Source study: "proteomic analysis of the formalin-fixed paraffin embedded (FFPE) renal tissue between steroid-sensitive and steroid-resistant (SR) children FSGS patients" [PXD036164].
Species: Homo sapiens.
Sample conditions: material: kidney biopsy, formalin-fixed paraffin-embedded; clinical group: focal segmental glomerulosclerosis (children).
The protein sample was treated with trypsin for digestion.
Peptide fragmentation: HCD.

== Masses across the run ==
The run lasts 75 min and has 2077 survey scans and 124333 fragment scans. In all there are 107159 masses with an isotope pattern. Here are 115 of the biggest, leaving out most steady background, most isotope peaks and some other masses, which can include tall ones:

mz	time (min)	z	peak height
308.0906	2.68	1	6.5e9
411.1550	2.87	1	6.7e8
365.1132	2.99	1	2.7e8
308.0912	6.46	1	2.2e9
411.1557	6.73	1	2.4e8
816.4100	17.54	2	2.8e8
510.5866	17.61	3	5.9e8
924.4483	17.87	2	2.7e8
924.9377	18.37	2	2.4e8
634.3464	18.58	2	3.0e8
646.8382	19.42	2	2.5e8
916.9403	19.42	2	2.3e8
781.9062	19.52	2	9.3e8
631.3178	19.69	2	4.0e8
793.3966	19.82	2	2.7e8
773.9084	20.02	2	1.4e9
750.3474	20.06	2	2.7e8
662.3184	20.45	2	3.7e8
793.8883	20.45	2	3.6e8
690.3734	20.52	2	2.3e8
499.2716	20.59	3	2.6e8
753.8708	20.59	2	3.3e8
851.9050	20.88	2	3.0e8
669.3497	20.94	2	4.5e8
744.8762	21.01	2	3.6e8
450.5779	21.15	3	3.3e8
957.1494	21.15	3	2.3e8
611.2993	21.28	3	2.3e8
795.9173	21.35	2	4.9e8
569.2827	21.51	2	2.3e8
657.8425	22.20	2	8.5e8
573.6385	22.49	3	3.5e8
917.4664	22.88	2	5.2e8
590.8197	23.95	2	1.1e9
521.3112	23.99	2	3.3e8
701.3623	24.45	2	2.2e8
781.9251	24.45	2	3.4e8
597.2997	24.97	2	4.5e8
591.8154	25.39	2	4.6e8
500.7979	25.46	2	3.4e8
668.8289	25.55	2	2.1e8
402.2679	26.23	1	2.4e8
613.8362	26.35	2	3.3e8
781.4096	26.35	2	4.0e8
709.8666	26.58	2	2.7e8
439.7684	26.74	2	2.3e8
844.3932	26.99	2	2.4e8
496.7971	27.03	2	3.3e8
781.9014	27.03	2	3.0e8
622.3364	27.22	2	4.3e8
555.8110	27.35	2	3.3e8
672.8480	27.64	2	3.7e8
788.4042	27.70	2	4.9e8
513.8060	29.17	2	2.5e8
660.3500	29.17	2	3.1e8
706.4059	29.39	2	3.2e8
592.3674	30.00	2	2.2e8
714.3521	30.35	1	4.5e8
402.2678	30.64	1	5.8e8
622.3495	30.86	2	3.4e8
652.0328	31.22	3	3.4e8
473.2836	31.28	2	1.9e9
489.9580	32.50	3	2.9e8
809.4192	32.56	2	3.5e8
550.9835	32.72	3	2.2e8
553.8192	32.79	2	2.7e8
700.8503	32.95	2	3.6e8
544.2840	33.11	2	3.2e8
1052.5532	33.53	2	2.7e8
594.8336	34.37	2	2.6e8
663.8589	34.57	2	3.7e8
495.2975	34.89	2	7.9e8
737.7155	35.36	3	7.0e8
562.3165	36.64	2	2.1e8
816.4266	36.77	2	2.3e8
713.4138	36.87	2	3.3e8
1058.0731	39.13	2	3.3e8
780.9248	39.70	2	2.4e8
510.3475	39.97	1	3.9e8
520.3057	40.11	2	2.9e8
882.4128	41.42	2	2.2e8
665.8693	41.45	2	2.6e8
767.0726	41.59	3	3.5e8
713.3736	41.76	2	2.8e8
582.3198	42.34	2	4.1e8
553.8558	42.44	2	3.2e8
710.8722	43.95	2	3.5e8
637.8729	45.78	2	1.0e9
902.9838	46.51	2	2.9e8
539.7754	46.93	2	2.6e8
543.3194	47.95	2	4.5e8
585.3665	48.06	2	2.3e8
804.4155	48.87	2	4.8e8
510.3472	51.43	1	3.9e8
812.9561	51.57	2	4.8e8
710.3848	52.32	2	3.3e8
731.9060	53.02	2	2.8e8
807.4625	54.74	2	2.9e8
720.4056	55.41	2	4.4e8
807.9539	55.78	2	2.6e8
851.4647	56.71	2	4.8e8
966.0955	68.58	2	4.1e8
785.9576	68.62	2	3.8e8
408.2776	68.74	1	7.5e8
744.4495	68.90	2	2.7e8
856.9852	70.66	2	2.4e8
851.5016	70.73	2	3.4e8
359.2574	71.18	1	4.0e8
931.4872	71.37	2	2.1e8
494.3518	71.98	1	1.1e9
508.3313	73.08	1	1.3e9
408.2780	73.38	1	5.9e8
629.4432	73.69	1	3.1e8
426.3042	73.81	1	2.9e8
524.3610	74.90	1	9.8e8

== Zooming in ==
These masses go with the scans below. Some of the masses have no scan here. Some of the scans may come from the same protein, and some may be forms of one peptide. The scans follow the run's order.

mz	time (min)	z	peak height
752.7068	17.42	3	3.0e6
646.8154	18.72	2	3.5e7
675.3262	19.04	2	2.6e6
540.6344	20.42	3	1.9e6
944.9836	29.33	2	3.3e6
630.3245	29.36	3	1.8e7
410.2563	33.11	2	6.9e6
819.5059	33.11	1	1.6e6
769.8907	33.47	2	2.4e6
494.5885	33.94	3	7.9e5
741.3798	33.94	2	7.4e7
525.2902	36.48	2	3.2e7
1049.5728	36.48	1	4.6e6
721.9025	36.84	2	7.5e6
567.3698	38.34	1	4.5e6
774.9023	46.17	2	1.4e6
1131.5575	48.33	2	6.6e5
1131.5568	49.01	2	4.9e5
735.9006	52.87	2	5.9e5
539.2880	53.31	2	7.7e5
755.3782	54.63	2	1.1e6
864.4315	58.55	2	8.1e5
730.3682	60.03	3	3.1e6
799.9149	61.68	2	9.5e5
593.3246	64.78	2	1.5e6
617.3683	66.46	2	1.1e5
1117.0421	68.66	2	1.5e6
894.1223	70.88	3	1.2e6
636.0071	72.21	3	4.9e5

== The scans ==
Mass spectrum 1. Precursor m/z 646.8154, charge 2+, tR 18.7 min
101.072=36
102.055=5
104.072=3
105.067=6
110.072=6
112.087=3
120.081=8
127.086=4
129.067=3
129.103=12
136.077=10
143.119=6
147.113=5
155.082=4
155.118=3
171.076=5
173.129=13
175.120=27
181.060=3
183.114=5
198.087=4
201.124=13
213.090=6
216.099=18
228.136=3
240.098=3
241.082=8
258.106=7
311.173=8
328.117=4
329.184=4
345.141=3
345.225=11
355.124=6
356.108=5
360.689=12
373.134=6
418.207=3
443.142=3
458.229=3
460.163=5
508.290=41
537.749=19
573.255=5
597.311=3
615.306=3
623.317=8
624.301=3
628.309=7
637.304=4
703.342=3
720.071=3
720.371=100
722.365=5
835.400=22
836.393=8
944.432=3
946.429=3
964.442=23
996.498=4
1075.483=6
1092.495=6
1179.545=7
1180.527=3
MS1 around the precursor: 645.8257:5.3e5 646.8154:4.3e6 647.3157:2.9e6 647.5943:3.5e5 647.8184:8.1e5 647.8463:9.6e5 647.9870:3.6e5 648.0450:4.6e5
Ion assignments:
175.12 → y1 +R
345.23 → y3 +GI
508.29 → y4 +Y
623.32 → y5 +D
720.37 → y6 +P
360.69 → y6²⁺
835.40 → y7 +D
418.21 → y7²⁺
964.44 → y8 +E
1092.50 → y9 +Q
1179.55 → y10 +S
201.12 → b2 +LS
329.18 → b3 +Q
458.23 → b4 +E
573.26 → b5 +D
703.34 → y6-NH3
946.43 → y8-H2O
1075.48 → y9-NH3
537.75 → y9-H2O²⁺
183.11 → b2-H2O
311.17 → b3-H2O
173.13 → a2
198.09 → SQ-H2O internal
213.09 → DP internal
216.10 → SQ internal
328.12 → DPD internal
345.14 → SQE internal
101.07 → imm(Q)
102.06 → imm(E)
112.09 → imm(R-NH3)
136.08 → imm(Y)
Proposed peptide: LSQEDPDYGIR, secure, 99%

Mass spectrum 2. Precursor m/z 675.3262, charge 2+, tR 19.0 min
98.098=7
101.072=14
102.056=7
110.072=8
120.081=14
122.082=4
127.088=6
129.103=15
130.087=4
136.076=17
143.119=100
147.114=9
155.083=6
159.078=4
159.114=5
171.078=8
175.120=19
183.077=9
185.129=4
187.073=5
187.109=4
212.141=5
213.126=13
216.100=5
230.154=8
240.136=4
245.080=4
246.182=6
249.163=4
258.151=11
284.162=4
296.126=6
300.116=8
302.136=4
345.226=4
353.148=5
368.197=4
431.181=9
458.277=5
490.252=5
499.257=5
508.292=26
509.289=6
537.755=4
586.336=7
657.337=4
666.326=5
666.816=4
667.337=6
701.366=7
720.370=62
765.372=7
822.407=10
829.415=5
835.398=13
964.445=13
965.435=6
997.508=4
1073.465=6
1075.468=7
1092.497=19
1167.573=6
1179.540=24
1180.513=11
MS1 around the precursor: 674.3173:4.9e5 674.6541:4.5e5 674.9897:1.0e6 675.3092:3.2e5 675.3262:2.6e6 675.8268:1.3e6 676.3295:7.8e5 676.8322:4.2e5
Relative to scan 1, this peptide measures about 57.02 Da heavier. Shared peaks include that scan's y1, y3, y4, y6, y7, y8, y9 and y10.
Ion assignments:
175.12 → y1 +R
345.23 → y3 +GI
508.29 → y4 +Y
720.37 → y6 +PD
835.40 → y7 +D
964.45 → y8 +E
1092.50 → y9 +Q
1179.54 → y10 +S
1075.47 → y9-NH3
537.76 → y9-H2O²⁺
240.14 → b2-H2O
368.20 → b3-H2O
143.12 → a1
230.15 → a2
666.33 → precursor-H2O²⁺
666.82 → precursor-NH3²⁺
216.10 → SQ internal
245.08 → ED internal
101.07 → imm(Q)
102.06 → imm(E)
136.08 → imm(Y)
Proposed peptide: [Carbamidomethyl]-LSQEDPDYGIR, probable, 85%

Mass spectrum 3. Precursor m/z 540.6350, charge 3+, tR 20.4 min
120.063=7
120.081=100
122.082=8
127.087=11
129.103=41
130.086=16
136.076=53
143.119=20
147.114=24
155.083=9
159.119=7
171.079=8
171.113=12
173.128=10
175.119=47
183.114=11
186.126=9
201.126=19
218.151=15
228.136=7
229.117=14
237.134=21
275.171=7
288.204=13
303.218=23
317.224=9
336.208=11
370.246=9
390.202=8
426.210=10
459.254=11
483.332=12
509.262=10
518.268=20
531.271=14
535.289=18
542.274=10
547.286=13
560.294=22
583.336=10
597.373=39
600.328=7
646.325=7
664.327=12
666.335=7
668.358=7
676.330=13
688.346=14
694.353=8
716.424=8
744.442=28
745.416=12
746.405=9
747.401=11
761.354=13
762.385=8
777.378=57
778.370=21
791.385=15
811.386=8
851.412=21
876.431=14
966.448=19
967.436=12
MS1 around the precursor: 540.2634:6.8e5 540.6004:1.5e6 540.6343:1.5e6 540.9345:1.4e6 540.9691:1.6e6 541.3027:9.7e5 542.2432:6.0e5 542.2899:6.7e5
Ion assignments: none
Proposed peptide: unidentified

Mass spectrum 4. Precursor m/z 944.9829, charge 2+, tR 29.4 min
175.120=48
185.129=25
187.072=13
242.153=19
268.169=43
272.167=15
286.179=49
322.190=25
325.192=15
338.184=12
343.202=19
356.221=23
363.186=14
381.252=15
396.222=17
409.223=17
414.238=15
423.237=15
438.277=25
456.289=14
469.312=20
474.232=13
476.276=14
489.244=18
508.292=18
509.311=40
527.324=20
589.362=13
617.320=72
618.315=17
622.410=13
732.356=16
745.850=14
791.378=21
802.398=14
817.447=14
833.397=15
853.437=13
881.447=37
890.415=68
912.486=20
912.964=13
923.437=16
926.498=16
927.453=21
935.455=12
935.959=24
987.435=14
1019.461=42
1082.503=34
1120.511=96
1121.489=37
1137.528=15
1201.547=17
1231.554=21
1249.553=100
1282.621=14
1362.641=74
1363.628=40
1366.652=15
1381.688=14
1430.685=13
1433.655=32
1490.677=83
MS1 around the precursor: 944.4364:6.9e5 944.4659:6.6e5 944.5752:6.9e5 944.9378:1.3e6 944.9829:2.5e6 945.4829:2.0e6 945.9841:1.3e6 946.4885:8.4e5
Ion assignments:
175.12 → y1 +R
322.19 → y2 +F
423.24 → y3 +T
617.32 → y5 +GH
732.36 → y6 +D
833.40 → y7 +T
890.42 → y8 +G
1019.46 → y9 +E
1120.51 → y10 +T
1249.55 → y11 +E
1362.64 → y12 +L
1433.66 → y13 +A
1490.68 → y14 +G
745.85 → y14²⁺
802.40 → y15²⁺ +L
185.13 → b2 +LA
286.18 → b3 +T
456.29 → b5 +LG
527.32 → b6 +A
1231.55 → y11-H2O
268.17 → b3-H2O
381.25 → b4-H2O
438.28 → b5-H2O
509.31 → b6-H2O
935.96 → precursor-H2O²⁺
187.07 → EG internal
242.15 → LGA internal
343.20 → ATLG internal
Proposed peptide: LATLGALETEGTDGHTFR, secure, 99%

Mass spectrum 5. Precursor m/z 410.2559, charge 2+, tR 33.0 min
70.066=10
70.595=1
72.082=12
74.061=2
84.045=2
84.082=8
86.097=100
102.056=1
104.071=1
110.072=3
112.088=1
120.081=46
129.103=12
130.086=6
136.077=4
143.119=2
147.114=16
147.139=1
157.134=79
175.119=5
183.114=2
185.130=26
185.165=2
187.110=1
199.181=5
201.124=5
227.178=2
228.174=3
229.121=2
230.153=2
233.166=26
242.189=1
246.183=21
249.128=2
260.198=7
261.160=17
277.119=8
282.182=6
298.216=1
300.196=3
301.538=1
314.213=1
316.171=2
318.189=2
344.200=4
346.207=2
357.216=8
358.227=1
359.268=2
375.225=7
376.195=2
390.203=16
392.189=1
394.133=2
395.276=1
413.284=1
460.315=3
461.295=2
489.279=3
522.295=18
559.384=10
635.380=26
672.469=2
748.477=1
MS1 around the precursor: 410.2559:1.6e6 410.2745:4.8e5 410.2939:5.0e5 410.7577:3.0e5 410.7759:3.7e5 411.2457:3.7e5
Ion assignments:
147.11 → y1 +K
246.18 → y2 +V
375.23 → y3 +E
522.30 → y4 +F
635.38 → y5 +L
185.13 → b2 +AL
298.22 → b3 +L
129.10 → y1-H2O
130.09 → y1-NH3
228.17 → y2-H2O
357.22 → y3-H2O
157.13 → a2
199.18 → LL-CO internal
201.12 → EV-CO internal
227.18 → LL internal
229.12 → EV internal
233.17 → LF-CO internal
261.16 → LF internal
277.12 → FE internal
390.20 → LFE internal
72.08 → imm(V)
84.05 → imm(E-H2O)
84.08 → imm(K-NH3)
86.10 → imm(L/I)
102.06 → imm(E)
120.08 → imm(F)
Proposed peptide: ALLFEVK, secure, 98%

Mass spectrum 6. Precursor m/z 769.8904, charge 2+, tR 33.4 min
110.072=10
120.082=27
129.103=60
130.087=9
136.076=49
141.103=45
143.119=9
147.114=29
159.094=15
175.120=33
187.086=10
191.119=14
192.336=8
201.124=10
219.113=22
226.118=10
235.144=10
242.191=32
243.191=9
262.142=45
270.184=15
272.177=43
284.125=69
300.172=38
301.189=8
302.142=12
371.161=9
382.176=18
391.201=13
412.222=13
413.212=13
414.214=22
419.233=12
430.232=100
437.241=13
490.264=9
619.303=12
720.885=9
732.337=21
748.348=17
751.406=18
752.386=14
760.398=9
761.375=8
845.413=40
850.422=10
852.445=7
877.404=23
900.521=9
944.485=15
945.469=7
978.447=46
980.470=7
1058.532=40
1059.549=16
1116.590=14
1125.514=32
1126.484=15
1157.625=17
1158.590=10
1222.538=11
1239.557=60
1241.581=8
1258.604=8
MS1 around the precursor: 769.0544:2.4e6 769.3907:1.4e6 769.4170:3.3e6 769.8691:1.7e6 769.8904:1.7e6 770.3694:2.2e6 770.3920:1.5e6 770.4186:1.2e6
Ion assignments:
175.12 → y1 +R
732.34 → y5
845.41 → y6 +L
944.49 → y7 +V
1058.53 → y8 +N
219.11 → b2 +AF
382.18 → b3 +Y
414.21 → y3-H2O
191.12 → a2
761.38 → precursor-NH3²⁺
120.08 → imm(F)
136.08 → imm(Y)
Proposed peptide: AFYVNVLNE[Carbamidomethyl]EQR, uncertain, 50%; or AFYVNVLNEE[Carbamidomethyl]QR, outside chance, 20%

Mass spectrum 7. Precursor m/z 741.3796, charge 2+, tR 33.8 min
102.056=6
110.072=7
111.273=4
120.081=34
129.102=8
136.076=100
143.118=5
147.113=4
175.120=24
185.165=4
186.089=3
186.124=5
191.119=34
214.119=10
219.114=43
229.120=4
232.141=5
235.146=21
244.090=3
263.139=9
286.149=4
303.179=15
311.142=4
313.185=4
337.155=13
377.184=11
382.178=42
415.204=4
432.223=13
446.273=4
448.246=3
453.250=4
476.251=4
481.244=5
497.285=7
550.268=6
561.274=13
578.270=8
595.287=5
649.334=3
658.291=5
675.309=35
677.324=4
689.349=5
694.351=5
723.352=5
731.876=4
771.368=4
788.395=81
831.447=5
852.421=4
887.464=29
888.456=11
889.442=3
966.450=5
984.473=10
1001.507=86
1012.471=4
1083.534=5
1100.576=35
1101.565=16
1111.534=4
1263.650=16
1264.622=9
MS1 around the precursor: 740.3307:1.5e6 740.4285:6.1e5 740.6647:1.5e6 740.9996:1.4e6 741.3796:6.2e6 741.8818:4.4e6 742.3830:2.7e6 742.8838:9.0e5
Ion assignments:
175.12 → y1 +R
303.18 → y2 +Q
432.22 → y3 +E
675.31 → y5 +NE
788.40 → y6 +L
887.46 → y7 +V
1001.51 → y8 +N
1100.58 → y9 +V
1263.65 → y10 +Y
219.11 → b2 +AF
382.18 → b3 +Y
481.24 → b4 +V
595.29 → b5 +N
286.15 → y2-NH3
771.37 → y6-NH3
984.47 → y8-NH3
578.27 → b5-NH3
191.12 → a2
453.25 → a4
186.12 → VN-CO internal
214.12 → VN internal
235.15 → YV-CO internal
263.14 → YV internal
311.14 → FY internal
377.18 → YVN internal
476.25 → YVNV internal
102.06 → imm(E)
120.08 → imm(F)
136.08 → imm(Y)
Proposed peptide: AFYVNVLNEEQR, secure, 99%

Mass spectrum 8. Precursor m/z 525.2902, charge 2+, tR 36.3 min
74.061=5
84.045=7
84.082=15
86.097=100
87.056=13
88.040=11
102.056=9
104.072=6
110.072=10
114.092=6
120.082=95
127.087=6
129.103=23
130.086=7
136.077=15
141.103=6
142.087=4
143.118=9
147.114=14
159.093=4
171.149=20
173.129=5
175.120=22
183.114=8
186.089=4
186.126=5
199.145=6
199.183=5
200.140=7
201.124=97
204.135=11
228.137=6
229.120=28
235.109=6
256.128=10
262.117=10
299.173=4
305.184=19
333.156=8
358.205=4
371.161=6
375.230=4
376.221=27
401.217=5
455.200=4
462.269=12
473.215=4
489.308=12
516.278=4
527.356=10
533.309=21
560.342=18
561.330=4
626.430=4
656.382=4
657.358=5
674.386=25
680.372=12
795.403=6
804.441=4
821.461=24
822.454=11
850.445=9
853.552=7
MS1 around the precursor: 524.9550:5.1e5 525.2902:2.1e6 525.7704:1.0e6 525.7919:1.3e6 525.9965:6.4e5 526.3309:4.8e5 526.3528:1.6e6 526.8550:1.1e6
Ion assignments:
147.11 → y1 +K
204.14 → y2 +G
305.18 → y3 +T
376.22 → y4 +A
489.31 → y5 +I
560.34 → y6 +A
674.39 → y7 +N
821.46 → y8 +F
229.12 → b2 +DL
129.10 → y1-H2O
130.09 → y1-NH3
186.13 → y2-H2O
656.38 → y7-H2O
657.36 → y7-NH3
88.04 → a1
201.12 → a2
516.28 → precursor-H2O²⁺
186.09 → NA internal
299.17 → NAI internal
333.16 → FNA internal
74.06 → imm(T)
84.08 → imm(K-NH3)
86.10 → imm(L/I)
87.06 → imm(N)
120.08 → imm(F)
Proposed peptide: DLFNAIATGK, secure, 99%

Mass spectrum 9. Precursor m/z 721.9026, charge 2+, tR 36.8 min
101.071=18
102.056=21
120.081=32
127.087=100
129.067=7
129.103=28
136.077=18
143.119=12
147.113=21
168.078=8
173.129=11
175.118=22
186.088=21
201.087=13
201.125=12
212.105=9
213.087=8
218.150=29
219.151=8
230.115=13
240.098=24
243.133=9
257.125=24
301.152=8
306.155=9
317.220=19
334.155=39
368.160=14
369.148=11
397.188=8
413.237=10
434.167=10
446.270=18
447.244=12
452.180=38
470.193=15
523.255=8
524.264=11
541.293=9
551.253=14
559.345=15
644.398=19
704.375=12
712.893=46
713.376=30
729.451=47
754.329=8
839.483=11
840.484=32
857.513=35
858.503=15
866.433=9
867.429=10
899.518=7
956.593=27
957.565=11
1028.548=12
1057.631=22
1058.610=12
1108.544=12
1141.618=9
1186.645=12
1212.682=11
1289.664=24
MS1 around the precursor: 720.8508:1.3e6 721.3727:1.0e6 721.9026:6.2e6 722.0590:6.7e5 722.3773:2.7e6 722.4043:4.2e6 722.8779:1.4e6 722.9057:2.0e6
Ion assignments:
147.11 → y1 +K
218.15 → y2 +A
317.22 → y3 +V
559.35 → y5 +LE
729.45 → y7 +GL
857.51 → y8 +Q
956.59 → y9 +V
1057.63 → y10 +T
186.09 → b2 +QG
257.13 → b3 +A
129.10 → y1-H2O
201.13 → y2-NH3
840.48 → y8-NH3
168.08 → b2-H2O
240.10 → b3-NH3
368.16 → b4-H2O
470.19 → b5-NH3
754.33 → b8-NH3
866.43 → b9-H2O
867.43 → b9-NH3
101.07 → a1
712.89 → precursor-H2O²⁺
713.38 → precursor-NH3²⁺
129.07 → GA internal
201.09 → AE internal
243.13 → LE internal
102.06 → imm(E)
219.15 → y2 M+1
Proposed peptide: QGAETVQGLLEVAK, secure, 99%

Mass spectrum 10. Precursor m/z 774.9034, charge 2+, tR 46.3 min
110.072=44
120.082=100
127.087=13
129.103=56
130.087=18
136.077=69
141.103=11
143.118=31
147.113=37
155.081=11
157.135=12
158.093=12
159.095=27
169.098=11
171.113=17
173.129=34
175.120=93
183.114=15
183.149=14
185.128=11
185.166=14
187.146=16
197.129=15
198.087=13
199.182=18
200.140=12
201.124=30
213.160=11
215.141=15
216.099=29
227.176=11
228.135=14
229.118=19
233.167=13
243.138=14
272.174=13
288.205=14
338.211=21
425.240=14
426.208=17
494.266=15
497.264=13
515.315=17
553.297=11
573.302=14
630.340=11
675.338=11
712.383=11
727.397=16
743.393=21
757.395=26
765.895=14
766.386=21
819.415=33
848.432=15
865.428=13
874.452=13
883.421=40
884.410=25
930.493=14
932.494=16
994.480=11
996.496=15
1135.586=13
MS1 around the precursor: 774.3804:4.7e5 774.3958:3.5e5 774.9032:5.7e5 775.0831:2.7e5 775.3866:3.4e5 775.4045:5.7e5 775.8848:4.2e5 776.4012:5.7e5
Ion assignments:
175.12 → y1 +R
494.27 → y4 +GYV
883.42 → y8
996.50 → y9 +I
338.21 → b3 +[Gln->pyro-Glu]-QLI
425.24 → b4 +S
553.30 → b5 +Q
158.09 → y1-NH3
819.42 → y8-CH4SO
932.49 → y9-CH4SO
197.13 → a2
765.90 → precursor-H2O²⁺
766.39 → precursor-NH3²⁺
136.08 → imm(Y)
Proposed peptide: [Gln->pyro-Glu]-QLISQIGNAM[Oxidation]GYVR, probable, 90%

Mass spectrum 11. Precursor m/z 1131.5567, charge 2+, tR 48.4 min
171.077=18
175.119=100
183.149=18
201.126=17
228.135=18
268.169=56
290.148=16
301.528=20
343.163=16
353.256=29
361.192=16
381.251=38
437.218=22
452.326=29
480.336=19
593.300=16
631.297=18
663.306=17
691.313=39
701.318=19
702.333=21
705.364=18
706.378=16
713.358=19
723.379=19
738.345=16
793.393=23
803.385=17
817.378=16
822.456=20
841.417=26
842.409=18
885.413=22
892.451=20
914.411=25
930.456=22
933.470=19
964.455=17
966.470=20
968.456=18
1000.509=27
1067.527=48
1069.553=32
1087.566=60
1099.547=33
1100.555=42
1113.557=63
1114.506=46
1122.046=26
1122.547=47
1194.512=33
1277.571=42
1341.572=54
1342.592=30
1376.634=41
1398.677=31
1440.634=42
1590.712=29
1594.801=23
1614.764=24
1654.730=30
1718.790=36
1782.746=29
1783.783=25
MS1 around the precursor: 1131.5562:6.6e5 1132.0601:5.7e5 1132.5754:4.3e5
Ion assignments:
175.12 → y1 +R
290.15 → y2 +D
437.22 → y3 +F
631.30 → y4 +H[Carbamidomethyl]
702.33 → y5 +A
1194.51 → y9
1341.57 → y10 +F
1440.63 → y11 +V
1654.73 → y13 +DV
268.17 → b3 +GPL
381.25 → b4 +L
914.41 → y7-CH4SO
1376.63 → y11-CH4SO
1718.79 → y14-CH4SO
706.38 → b7-NH3
1614.76 → b15-NH3
353.26 → a4
1099.55 → precursor-CH4SO²⁺
1122.55 → precursor-H2O²⁺
343.16 → VQD internal
Proposed peptide: GPLLVQDVVFTDEM[Oxidation]AH[Carbamidomethyl]FDR, probable, 90%

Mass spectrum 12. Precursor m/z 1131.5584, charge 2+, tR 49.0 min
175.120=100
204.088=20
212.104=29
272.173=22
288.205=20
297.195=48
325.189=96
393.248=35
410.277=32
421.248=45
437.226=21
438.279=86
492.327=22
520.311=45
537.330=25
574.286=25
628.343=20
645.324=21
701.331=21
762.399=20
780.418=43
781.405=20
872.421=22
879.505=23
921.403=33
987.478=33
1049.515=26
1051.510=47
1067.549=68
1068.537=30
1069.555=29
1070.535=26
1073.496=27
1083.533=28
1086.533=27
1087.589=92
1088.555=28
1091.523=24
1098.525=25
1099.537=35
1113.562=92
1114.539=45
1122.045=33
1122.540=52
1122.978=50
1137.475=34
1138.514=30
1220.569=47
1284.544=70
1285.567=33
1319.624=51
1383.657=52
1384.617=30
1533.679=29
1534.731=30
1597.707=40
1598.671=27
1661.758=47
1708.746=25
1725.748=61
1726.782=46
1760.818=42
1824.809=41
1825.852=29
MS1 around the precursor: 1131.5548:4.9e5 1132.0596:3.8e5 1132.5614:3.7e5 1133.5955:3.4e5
Ion assignments:
175.12 → y1 +R
437.23 → y3 +FD
574.29 → y4 +H
645.32 → y5 +A
921.40 → y7 +EM[Oxidation]
1137.48 → y9 +TD
1284.54 → y10 +F
1597.71 → y13 +DVV
1725.75 → y14 +Q
1824.81 → y15 +V
212.10 → b2 +[Carbamidomethyl]-GP
325.19 → b3 +L
438.28 → b4 +L
537.33 → b5 +V
780.42 → b7 +QD
879.51 → b8 +V
1825.85 → b16
1661.76 → y14-CH4SO
1708.75 → y14-NH3
762.40 → b7-H2O
297.20 → a3
410.28 → a4
1122.54 → precursor-H2O²⁺
Proposed peptide: [Carbamidomethyl]-GPLLVQDVVFTDEM[Oxidation]AHFDR, favoured, 70%

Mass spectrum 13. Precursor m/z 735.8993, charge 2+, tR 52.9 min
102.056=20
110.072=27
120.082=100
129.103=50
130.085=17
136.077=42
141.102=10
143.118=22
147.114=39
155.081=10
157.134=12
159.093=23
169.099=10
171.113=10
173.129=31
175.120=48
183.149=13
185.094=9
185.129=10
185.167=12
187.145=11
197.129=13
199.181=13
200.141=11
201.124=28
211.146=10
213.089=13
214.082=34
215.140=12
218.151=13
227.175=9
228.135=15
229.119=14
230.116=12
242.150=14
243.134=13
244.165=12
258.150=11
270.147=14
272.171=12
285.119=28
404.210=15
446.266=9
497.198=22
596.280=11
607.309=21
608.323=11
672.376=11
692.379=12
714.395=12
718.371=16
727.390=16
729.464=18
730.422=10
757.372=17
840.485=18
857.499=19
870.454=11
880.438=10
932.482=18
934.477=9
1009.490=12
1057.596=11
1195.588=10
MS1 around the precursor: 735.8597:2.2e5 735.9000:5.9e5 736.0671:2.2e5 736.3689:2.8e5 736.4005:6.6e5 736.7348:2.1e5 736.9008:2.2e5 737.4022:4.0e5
Relative to scan 9, the neutral mass is about 27.99 Da heavier. The peaks in common include that scan's y1, y2, y7 and y8. Moved by the same mass: scan 9's b2 to 214.08, b3 to 285.12.
Ion assignments:
147.11 → y1 +K
218.15 → y2 +A
446.27 → y4 +EV
729.46 → y7 +GLL
857.50 → y8 +Q
214.08 → b2 +[Formyl]-QG
285.12 → b3 +A
129.10 → y1-H2O
130.09 → y1-NH3
200.14 → y2-H2O
201.12 → y2-NH3
840.49 → y8-NH3
497.20 → b5-H2O
727.39 → precursor-NH3²⁺
102.06 → imm(E)
Proposed peptide: [Formyl]-QGAETVQGLLEVAK, probable, 90%

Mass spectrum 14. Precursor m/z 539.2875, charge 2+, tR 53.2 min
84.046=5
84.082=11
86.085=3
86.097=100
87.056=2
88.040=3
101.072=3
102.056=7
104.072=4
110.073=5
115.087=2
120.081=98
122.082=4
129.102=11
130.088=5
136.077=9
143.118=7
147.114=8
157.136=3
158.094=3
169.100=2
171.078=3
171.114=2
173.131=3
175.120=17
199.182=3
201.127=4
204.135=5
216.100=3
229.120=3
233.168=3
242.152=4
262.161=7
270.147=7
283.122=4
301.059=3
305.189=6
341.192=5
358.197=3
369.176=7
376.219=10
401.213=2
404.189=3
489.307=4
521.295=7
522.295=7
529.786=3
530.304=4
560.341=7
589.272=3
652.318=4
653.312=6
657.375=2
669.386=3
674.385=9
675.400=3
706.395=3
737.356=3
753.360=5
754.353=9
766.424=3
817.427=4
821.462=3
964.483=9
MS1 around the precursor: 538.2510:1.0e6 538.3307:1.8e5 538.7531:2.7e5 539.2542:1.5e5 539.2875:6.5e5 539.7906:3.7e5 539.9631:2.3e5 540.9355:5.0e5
Against scan 8, the neutral mass is about 27.99 Da heavier. Recurring here: that scan's y1, y2, y3, y4, y5, y6, y7 and y8.
Ion assignments:
147.11 → y1 +K
204.14 → y2 +G
305.19 → y3 +T
376.22 → y4 +A
489.31 → y5 +I
560.34 → y6 +A
674.39 → y7 +N
821.46 → y8 +F
404.19 → b3 +[Formyl]-DLF
589.27 → b5 +NA
129.10 → y1-H2O
130.09 → y1-NH3
229.12 → a2
84.08 → imm(K-NH3)
86.10 → imm(L/I)
87.06 → imm(N)
88.04 → imm(D)
120.08 → imm(F)
Proposed peptide: [Formyl]-DLFNAIATGK, favoured, 75%

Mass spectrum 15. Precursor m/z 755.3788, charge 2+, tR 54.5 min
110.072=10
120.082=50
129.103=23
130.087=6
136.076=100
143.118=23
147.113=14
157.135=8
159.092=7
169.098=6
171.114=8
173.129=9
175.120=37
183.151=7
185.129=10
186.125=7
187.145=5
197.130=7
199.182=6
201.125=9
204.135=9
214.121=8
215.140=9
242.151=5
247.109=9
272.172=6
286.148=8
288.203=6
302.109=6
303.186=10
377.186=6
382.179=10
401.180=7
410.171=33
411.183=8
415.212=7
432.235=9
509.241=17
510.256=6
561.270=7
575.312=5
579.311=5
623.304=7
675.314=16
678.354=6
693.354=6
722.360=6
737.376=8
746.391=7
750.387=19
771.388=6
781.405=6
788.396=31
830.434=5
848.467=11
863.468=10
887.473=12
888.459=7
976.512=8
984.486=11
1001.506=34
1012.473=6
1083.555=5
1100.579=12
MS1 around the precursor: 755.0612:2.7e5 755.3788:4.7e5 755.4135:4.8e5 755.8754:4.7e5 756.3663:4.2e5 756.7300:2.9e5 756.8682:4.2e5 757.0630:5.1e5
Against scan 7, the neutral mass is about 28.00 Da heavier. Recurring here: that scan's y1, y2, y5, y6, y7, y8 and y9. Moved by the same mass: that scan's b2 to 247.11, b3 to 410.17, b4 to 509.24.
Ion assignments:
175.12 → y1 +R
303.19 → y2 +Q
561.27 → y4 +EE
675.31 → y5 +N
788.40 → y6 +L
887.47 → y7 +V
1001.51 → y8 +N
1100.58 → y9 +V
247.11 → b2 +[Formyl]-AF
410.17 → b3 +Y
509.24 → b4 +V
722.36 → b6 +NV
286.15 → y2-NH3
984.49 → y8-NH3
1083.56 → y9-NH3
623.30 → y10-H2O²⁺
382.18 → a3
186.13 → VN-CO internal
214.12 → VN internal
377.19 → YVN internal
120.08 → imm(F)
136.08 → imm(Y)
Proposed peptide: [Formyl]-AFYVNVLNEEQR, probable, 90%

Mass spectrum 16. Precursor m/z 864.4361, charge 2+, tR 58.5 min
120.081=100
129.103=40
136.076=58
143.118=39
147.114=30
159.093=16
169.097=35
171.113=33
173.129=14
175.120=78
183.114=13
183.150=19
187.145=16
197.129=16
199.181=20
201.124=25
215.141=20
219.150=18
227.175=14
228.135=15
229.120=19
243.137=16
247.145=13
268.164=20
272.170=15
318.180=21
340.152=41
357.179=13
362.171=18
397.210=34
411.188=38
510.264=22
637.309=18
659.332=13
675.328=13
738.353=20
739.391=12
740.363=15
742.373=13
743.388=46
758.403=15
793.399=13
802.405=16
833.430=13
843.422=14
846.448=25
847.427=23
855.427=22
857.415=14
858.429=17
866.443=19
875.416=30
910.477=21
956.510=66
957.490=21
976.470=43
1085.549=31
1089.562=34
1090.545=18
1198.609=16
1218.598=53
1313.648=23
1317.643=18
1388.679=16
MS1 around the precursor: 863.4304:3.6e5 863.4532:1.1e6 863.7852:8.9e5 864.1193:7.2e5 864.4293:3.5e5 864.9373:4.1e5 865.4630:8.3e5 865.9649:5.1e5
Ion assignments:
175.12 → y1 +R
637.31 → y4 +FWE
738.35 → y5 +T
875.42 → y6 +H
976.47 → y7 +T
1089.56 → y8 +I
1218.60 → y9 +E
1317.64 → y10 +V
659.33 → y10²⁺
1388.68 → y11 +A
743.39 → y12²⁺ +P
340.15 → b3 +[Formyl]-DVP
411.19 → b4 +A
510.26 → b5 +V
857.42 → y6-H2O
855.43 → precursor-H2O²⁺
268.16 → VPA internal
397.21 → PAVE internal
120.08 → imm(F)
159.09 → imm(W)
Proposed peptide: [Formyl]-DVPAVEITHTFWER, probable, 90%

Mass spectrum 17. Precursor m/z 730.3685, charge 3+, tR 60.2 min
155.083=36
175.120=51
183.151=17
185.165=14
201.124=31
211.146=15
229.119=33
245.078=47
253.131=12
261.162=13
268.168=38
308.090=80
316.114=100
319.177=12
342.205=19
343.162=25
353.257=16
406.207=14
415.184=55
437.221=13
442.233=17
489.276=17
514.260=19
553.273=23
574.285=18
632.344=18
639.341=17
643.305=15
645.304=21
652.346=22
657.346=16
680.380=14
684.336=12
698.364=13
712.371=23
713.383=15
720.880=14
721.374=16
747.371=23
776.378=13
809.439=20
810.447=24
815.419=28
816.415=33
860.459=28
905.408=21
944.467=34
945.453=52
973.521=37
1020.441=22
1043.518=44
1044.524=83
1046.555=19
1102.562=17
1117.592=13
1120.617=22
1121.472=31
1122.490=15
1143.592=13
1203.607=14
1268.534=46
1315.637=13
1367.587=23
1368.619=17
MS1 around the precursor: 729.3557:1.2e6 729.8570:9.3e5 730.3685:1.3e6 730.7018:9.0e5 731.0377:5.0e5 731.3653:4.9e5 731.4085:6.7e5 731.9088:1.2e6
Against scan 11, the neutral mass is about 73.02 Da lighter. Recurring here: that scan's b3, y1 and y3. Shifted by that mass: scan 11's y9 to 1121.47, y10 to 1268.53.
Ion assignments:
175.12 → y1 +R
437.22 → y3 +FD
574.29 → y4 +H
645.30 → y5 +A
905.41 → y7 +EM
1020.44 → y8 +D
1121.47 → y9 +T
1268.53 → y10 +F
1367.59 → y11 +V
155.08 → b2 +GP
268.17 → b3 +L
Proposed peptide: GPLLVQDVVFTDEMAHFDR, secure, 99%

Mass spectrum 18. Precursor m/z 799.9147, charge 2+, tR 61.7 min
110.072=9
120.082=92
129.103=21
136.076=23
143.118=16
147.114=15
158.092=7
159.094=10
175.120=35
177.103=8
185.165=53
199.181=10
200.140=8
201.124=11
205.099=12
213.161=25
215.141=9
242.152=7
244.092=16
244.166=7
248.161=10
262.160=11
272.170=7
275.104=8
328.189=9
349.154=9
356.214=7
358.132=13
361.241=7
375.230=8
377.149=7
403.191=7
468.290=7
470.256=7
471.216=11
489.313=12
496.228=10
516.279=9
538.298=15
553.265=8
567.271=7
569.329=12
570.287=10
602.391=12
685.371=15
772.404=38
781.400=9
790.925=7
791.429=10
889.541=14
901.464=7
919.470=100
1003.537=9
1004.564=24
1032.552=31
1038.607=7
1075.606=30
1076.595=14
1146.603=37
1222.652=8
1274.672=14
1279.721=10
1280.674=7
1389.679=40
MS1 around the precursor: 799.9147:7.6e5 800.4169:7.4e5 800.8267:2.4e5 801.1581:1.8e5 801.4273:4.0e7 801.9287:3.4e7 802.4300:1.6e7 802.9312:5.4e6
Ion assignments:
147.11 → y1 +K
248.16 → y2 +T
361.24 → y3 +L
489.31 → y4 +Q
602.39 → y5 +L
889.54 → y8 +STV
1004.56 → y9 +D
1075.61 → y10 +A
538.30 → y10²⁺
1222.65 → y11 +F
1279.72 → y12 +G
377.15 → b4
129.10 → y1-H2O
349.15 → a4
120.08 → imm(F)
Proposed peptide: DGFGFADSTVLQLTK, secure, 99%

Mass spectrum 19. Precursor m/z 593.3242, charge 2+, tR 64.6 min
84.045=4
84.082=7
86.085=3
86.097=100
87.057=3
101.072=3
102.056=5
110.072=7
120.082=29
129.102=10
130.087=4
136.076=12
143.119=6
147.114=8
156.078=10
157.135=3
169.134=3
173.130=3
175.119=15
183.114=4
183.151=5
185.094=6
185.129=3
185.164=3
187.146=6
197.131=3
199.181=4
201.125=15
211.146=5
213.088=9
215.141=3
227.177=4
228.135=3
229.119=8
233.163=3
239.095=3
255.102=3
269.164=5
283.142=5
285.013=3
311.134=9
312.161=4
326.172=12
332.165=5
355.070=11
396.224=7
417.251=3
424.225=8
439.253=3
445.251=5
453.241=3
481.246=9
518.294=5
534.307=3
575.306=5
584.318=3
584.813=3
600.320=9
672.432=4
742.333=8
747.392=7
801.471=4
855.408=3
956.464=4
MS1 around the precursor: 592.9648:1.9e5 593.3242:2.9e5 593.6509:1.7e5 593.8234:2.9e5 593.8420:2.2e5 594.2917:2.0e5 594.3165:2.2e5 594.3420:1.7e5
Ion assignments:
156.08 → y1 +H
269.16 → y2 +I
600.32 → y5 +PSF
747.39 → y6 +F
213.09 → b2 +DP
326.17 → b3 +I
439.25 → b4 +L
185.09 → a2
584.32 → precursor-H2O²⁺
584.81 → precursor-NH3²⁺
183.15 → PI-CO internal
199.18 → IL-CO internal
211.15 → PI internal
227.18 → IL internal
332.17 → FPS internal
445.25 → LFPS internal
86.10 → imm(L/I)
110.07 → imm(H)
120.08 → imm(F)
Proposed peptide: DPILFPSFIH, uncertain, 60%

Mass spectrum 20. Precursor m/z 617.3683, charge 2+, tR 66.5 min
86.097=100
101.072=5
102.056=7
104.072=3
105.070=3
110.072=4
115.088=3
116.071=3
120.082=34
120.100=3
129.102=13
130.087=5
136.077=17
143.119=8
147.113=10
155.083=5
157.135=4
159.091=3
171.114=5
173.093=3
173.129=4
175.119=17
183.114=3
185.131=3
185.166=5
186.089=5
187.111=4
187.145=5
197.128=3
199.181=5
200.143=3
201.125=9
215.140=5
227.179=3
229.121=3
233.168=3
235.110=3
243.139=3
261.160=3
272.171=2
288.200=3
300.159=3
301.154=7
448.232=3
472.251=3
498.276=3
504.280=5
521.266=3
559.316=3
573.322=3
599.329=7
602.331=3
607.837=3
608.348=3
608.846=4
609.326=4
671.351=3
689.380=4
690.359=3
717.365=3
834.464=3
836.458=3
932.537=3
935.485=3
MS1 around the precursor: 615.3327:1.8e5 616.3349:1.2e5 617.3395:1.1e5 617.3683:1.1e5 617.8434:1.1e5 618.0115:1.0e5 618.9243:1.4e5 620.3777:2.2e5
Ion assignments: none
Proposed peptide: no reliable match

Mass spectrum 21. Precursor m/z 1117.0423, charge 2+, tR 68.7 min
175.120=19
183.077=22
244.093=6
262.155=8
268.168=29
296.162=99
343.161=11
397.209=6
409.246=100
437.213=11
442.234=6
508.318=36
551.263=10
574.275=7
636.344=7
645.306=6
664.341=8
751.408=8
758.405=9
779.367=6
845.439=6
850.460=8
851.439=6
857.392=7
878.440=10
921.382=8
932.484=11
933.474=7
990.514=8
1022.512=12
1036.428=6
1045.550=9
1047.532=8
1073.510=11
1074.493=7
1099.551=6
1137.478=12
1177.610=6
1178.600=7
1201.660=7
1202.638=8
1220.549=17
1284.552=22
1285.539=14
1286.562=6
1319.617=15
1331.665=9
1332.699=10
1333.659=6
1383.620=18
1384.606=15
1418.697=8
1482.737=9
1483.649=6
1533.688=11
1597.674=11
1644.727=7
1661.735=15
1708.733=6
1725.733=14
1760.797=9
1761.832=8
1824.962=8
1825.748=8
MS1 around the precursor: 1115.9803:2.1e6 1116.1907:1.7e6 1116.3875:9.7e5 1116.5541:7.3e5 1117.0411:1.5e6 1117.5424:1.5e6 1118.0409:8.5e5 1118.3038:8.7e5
Compared with scan 17, the neutral mass is about 43.99 Da heavier. The peaks in common include that scan's y1, y3, y4 and y5.
Ion assignments:
175.12 → y1 +R
437.21 → y3 +FD
574.28 → y4 +H
645.31 → y5 +A
921.38 → y7 +EM[Oxidation]
1036.43 → y8 +D
1137.48 → y9 +T
1284.55 → y10 +F
1383.62 → y11 +V
1597.67 → y13 +DV
1725.73 → y14 +Q
183.08 → b2 +[Formyl]-GP
296.16 → b3 +L
409.25 → b4 +L
508.32 → b5 +V
751.41 → b7 +QD
850.46 → b8 +V
857.39 → y7-CH4SO
1708.73 → y14-NH3
268.17 → a3
244.09 → QD internal
343.16 → VQD internal
442.23 → VQDV internal
Proposed peptide: [Formyl]-GPLLVQDVVFTDEM[Oxidation]AHFDR, probable, 90%

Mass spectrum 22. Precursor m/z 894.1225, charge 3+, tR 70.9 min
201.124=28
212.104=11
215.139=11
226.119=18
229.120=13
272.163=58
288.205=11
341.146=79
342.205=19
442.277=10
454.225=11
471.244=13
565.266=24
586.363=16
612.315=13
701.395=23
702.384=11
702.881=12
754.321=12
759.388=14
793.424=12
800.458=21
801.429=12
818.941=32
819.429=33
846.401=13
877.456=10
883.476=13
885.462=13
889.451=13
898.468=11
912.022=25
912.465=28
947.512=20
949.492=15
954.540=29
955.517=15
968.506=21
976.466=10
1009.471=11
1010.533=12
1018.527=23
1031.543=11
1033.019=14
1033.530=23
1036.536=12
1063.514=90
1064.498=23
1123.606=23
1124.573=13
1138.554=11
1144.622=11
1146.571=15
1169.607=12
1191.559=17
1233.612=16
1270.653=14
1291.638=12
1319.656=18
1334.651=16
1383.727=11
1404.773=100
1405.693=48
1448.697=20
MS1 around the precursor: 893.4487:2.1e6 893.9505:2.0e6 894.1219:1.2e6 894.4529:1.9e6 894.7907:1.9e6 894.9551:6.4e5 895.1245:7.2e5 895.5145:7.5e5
Ion assignments:
288.21 → y2 +LR
586.36 → y5 +NLA
701.40 → y6 +D
800.46 → y7 +V
947.51 → y8 +M[Oxidation]
1018.53 → y9 +A
1146.57 → y10 +Q
1233.61 → y11 +S
1334.65 → y12 +T
565.27 → b5
342.21 → y3-NH3
889.45 → b9-H2O
Proposed peptide: [Gln->pyro-Glu]-QLPQDLGTAYYLTSQAM[Oxidation]VDNLALR, probable, 90%

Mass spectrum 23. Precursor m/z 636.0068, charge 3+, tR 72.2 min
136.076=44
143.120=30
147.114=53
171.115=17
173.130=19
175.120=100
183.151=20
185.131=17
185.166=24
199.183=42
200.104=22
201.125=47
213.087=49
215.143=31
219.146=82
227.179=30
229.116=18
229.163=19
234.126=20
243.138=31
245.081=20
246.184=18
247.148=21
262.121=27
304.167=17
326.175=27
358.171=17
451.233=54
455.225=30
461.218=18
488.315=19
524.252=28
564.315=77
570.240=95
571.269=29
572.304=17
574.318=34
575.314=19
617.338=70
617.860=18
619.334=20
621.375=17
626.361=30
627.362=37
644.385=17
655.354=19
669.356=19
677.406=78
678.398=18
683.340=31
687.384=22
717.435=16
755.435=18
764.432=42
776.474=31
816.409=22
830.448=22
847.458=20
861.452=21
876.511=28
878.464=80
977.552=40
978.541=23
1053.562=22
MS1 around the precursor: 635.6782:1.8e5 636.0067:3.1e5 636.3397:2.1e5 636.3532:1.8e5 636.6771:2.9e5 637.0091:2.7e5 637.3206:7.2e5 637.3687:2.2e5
Ion assignments:
147.11 → y1 +K
246.18 → y2 +V
488.32 → y4 +EL
617.34 → y5 +E
764.43 → y6 +F
878.46 → y7 +N
977.55 → y8 +V
830.45 → y14²⁺
247.15 → b2 +FV
572.30 → b5 +PDL
861.45 → y7-NH3
683.34 → b6-H2O
219.15 → a2
326.18 → PDL internal
Proposed peptide: FVPDLEDIVNFEELVK, secure, 99%

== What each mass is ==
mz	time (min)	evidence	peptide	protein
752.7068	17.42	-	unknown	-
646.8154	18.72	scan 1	LSQEDPDYGIR	CAT
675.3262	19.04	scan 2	[Carbamidomethyl]-LSQEDPDYGIR	CAT
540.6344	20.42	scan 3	unknown	-
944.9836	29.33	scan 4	LATLGALETEGTDGHTFR	ENTPD5
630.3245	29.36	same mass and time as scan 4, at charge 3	LATLGALETEGTDGHTFR	ENTPD5
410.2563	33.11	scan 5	ALLFEVK	ENTPD5
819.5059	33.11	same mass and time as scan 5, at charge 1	ALLFEVK	ENTPD5
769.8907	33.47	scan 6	AFYVNVLNE[Carbamidomethyl]EQR (uncertain)	CAT, if the peptide is right
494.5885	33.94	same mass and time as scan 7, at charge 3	AFYVNVLNEEQR	CAT
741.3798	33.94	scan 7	AFYVNVLNEEQR	CAT
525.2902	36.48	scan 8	DLFNAIATGK	CAT
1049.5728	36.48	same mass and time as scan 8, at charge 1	DLFNAIATGK	CAT
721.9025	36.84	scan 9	QGAETVQGLLEVAK	ENTPD5
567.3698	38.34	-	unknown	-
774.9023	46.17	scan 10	[Gln->pyro-Glu]-QLISQIGNAM[Oxidation]GYVR	WASHC4
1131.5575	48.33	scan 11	GPLLVQDVVFTDEM[Oxidation]AH[Carbamidomethyl]FDR	CAT
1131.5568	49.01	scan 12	[Carbamidomethyl]-GPLLVQDVVFTDEM[Oxidation]AHFDR (uncertain)	CAT, if the peptide is right
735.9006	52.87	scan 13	[Formyl]-QGAETVQGLLEVAK	ENTPD5
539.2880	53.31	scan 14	[Formyl]-DLFNAIATGK (uncertain)	CAT, if the peptide is right
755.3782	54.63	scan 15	[Formyl]-AFYVNVLNEEQR	CAT
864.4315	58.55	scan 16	[Formyl]-DVPAVEITHTFWER	MAOA
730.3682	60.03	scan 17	GPLLVQDVVFTDEMAHFDR	CAT
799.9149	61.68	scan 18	DGFGFADSTVLQLTK	ENTPD5
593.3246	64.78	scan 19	DPILFPSFIH (uncertain)	CAT, if the peptide is right
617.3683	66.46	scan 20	unknown	-
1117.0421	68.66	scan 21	[Formyl]-GPLLVQDVVFTDEM[Oxidation]AHFDR	CAT
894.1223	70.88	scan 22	[Gln->pyro-Glu]-QLPQDLGTAYYLTSQAM[Oxidation]VDNLALR	ECHDC3
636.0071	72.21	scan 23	FVPDLEDIVNFEELVK	WASHC4

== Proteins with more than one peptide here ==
- Scans 1, 2, 7, 8, 11, 15, 17 and 21: 4 peptides of Catalase (CAT, P04040). These scans cover residues 48-66, 253-273 and 445-456 of its 527 residues. Scans 6, 12, 14 and 19 may belong here too.
- Scans 4, 5, 9, 13 and 18: 4 peptides of Nucleoside diphosphate phosphatase ENTPD5 (ENTPD5, O75356). These scans cover residues 99-112, 143-149, 252-269 and 389-403 of its 428 residues.
- Scans 10 and 23: 2 peptides of WASH complex subunit 4 (WASHC4, Q2M389). These scans cover residues 914-927 and 943-958 of its 1173 residues.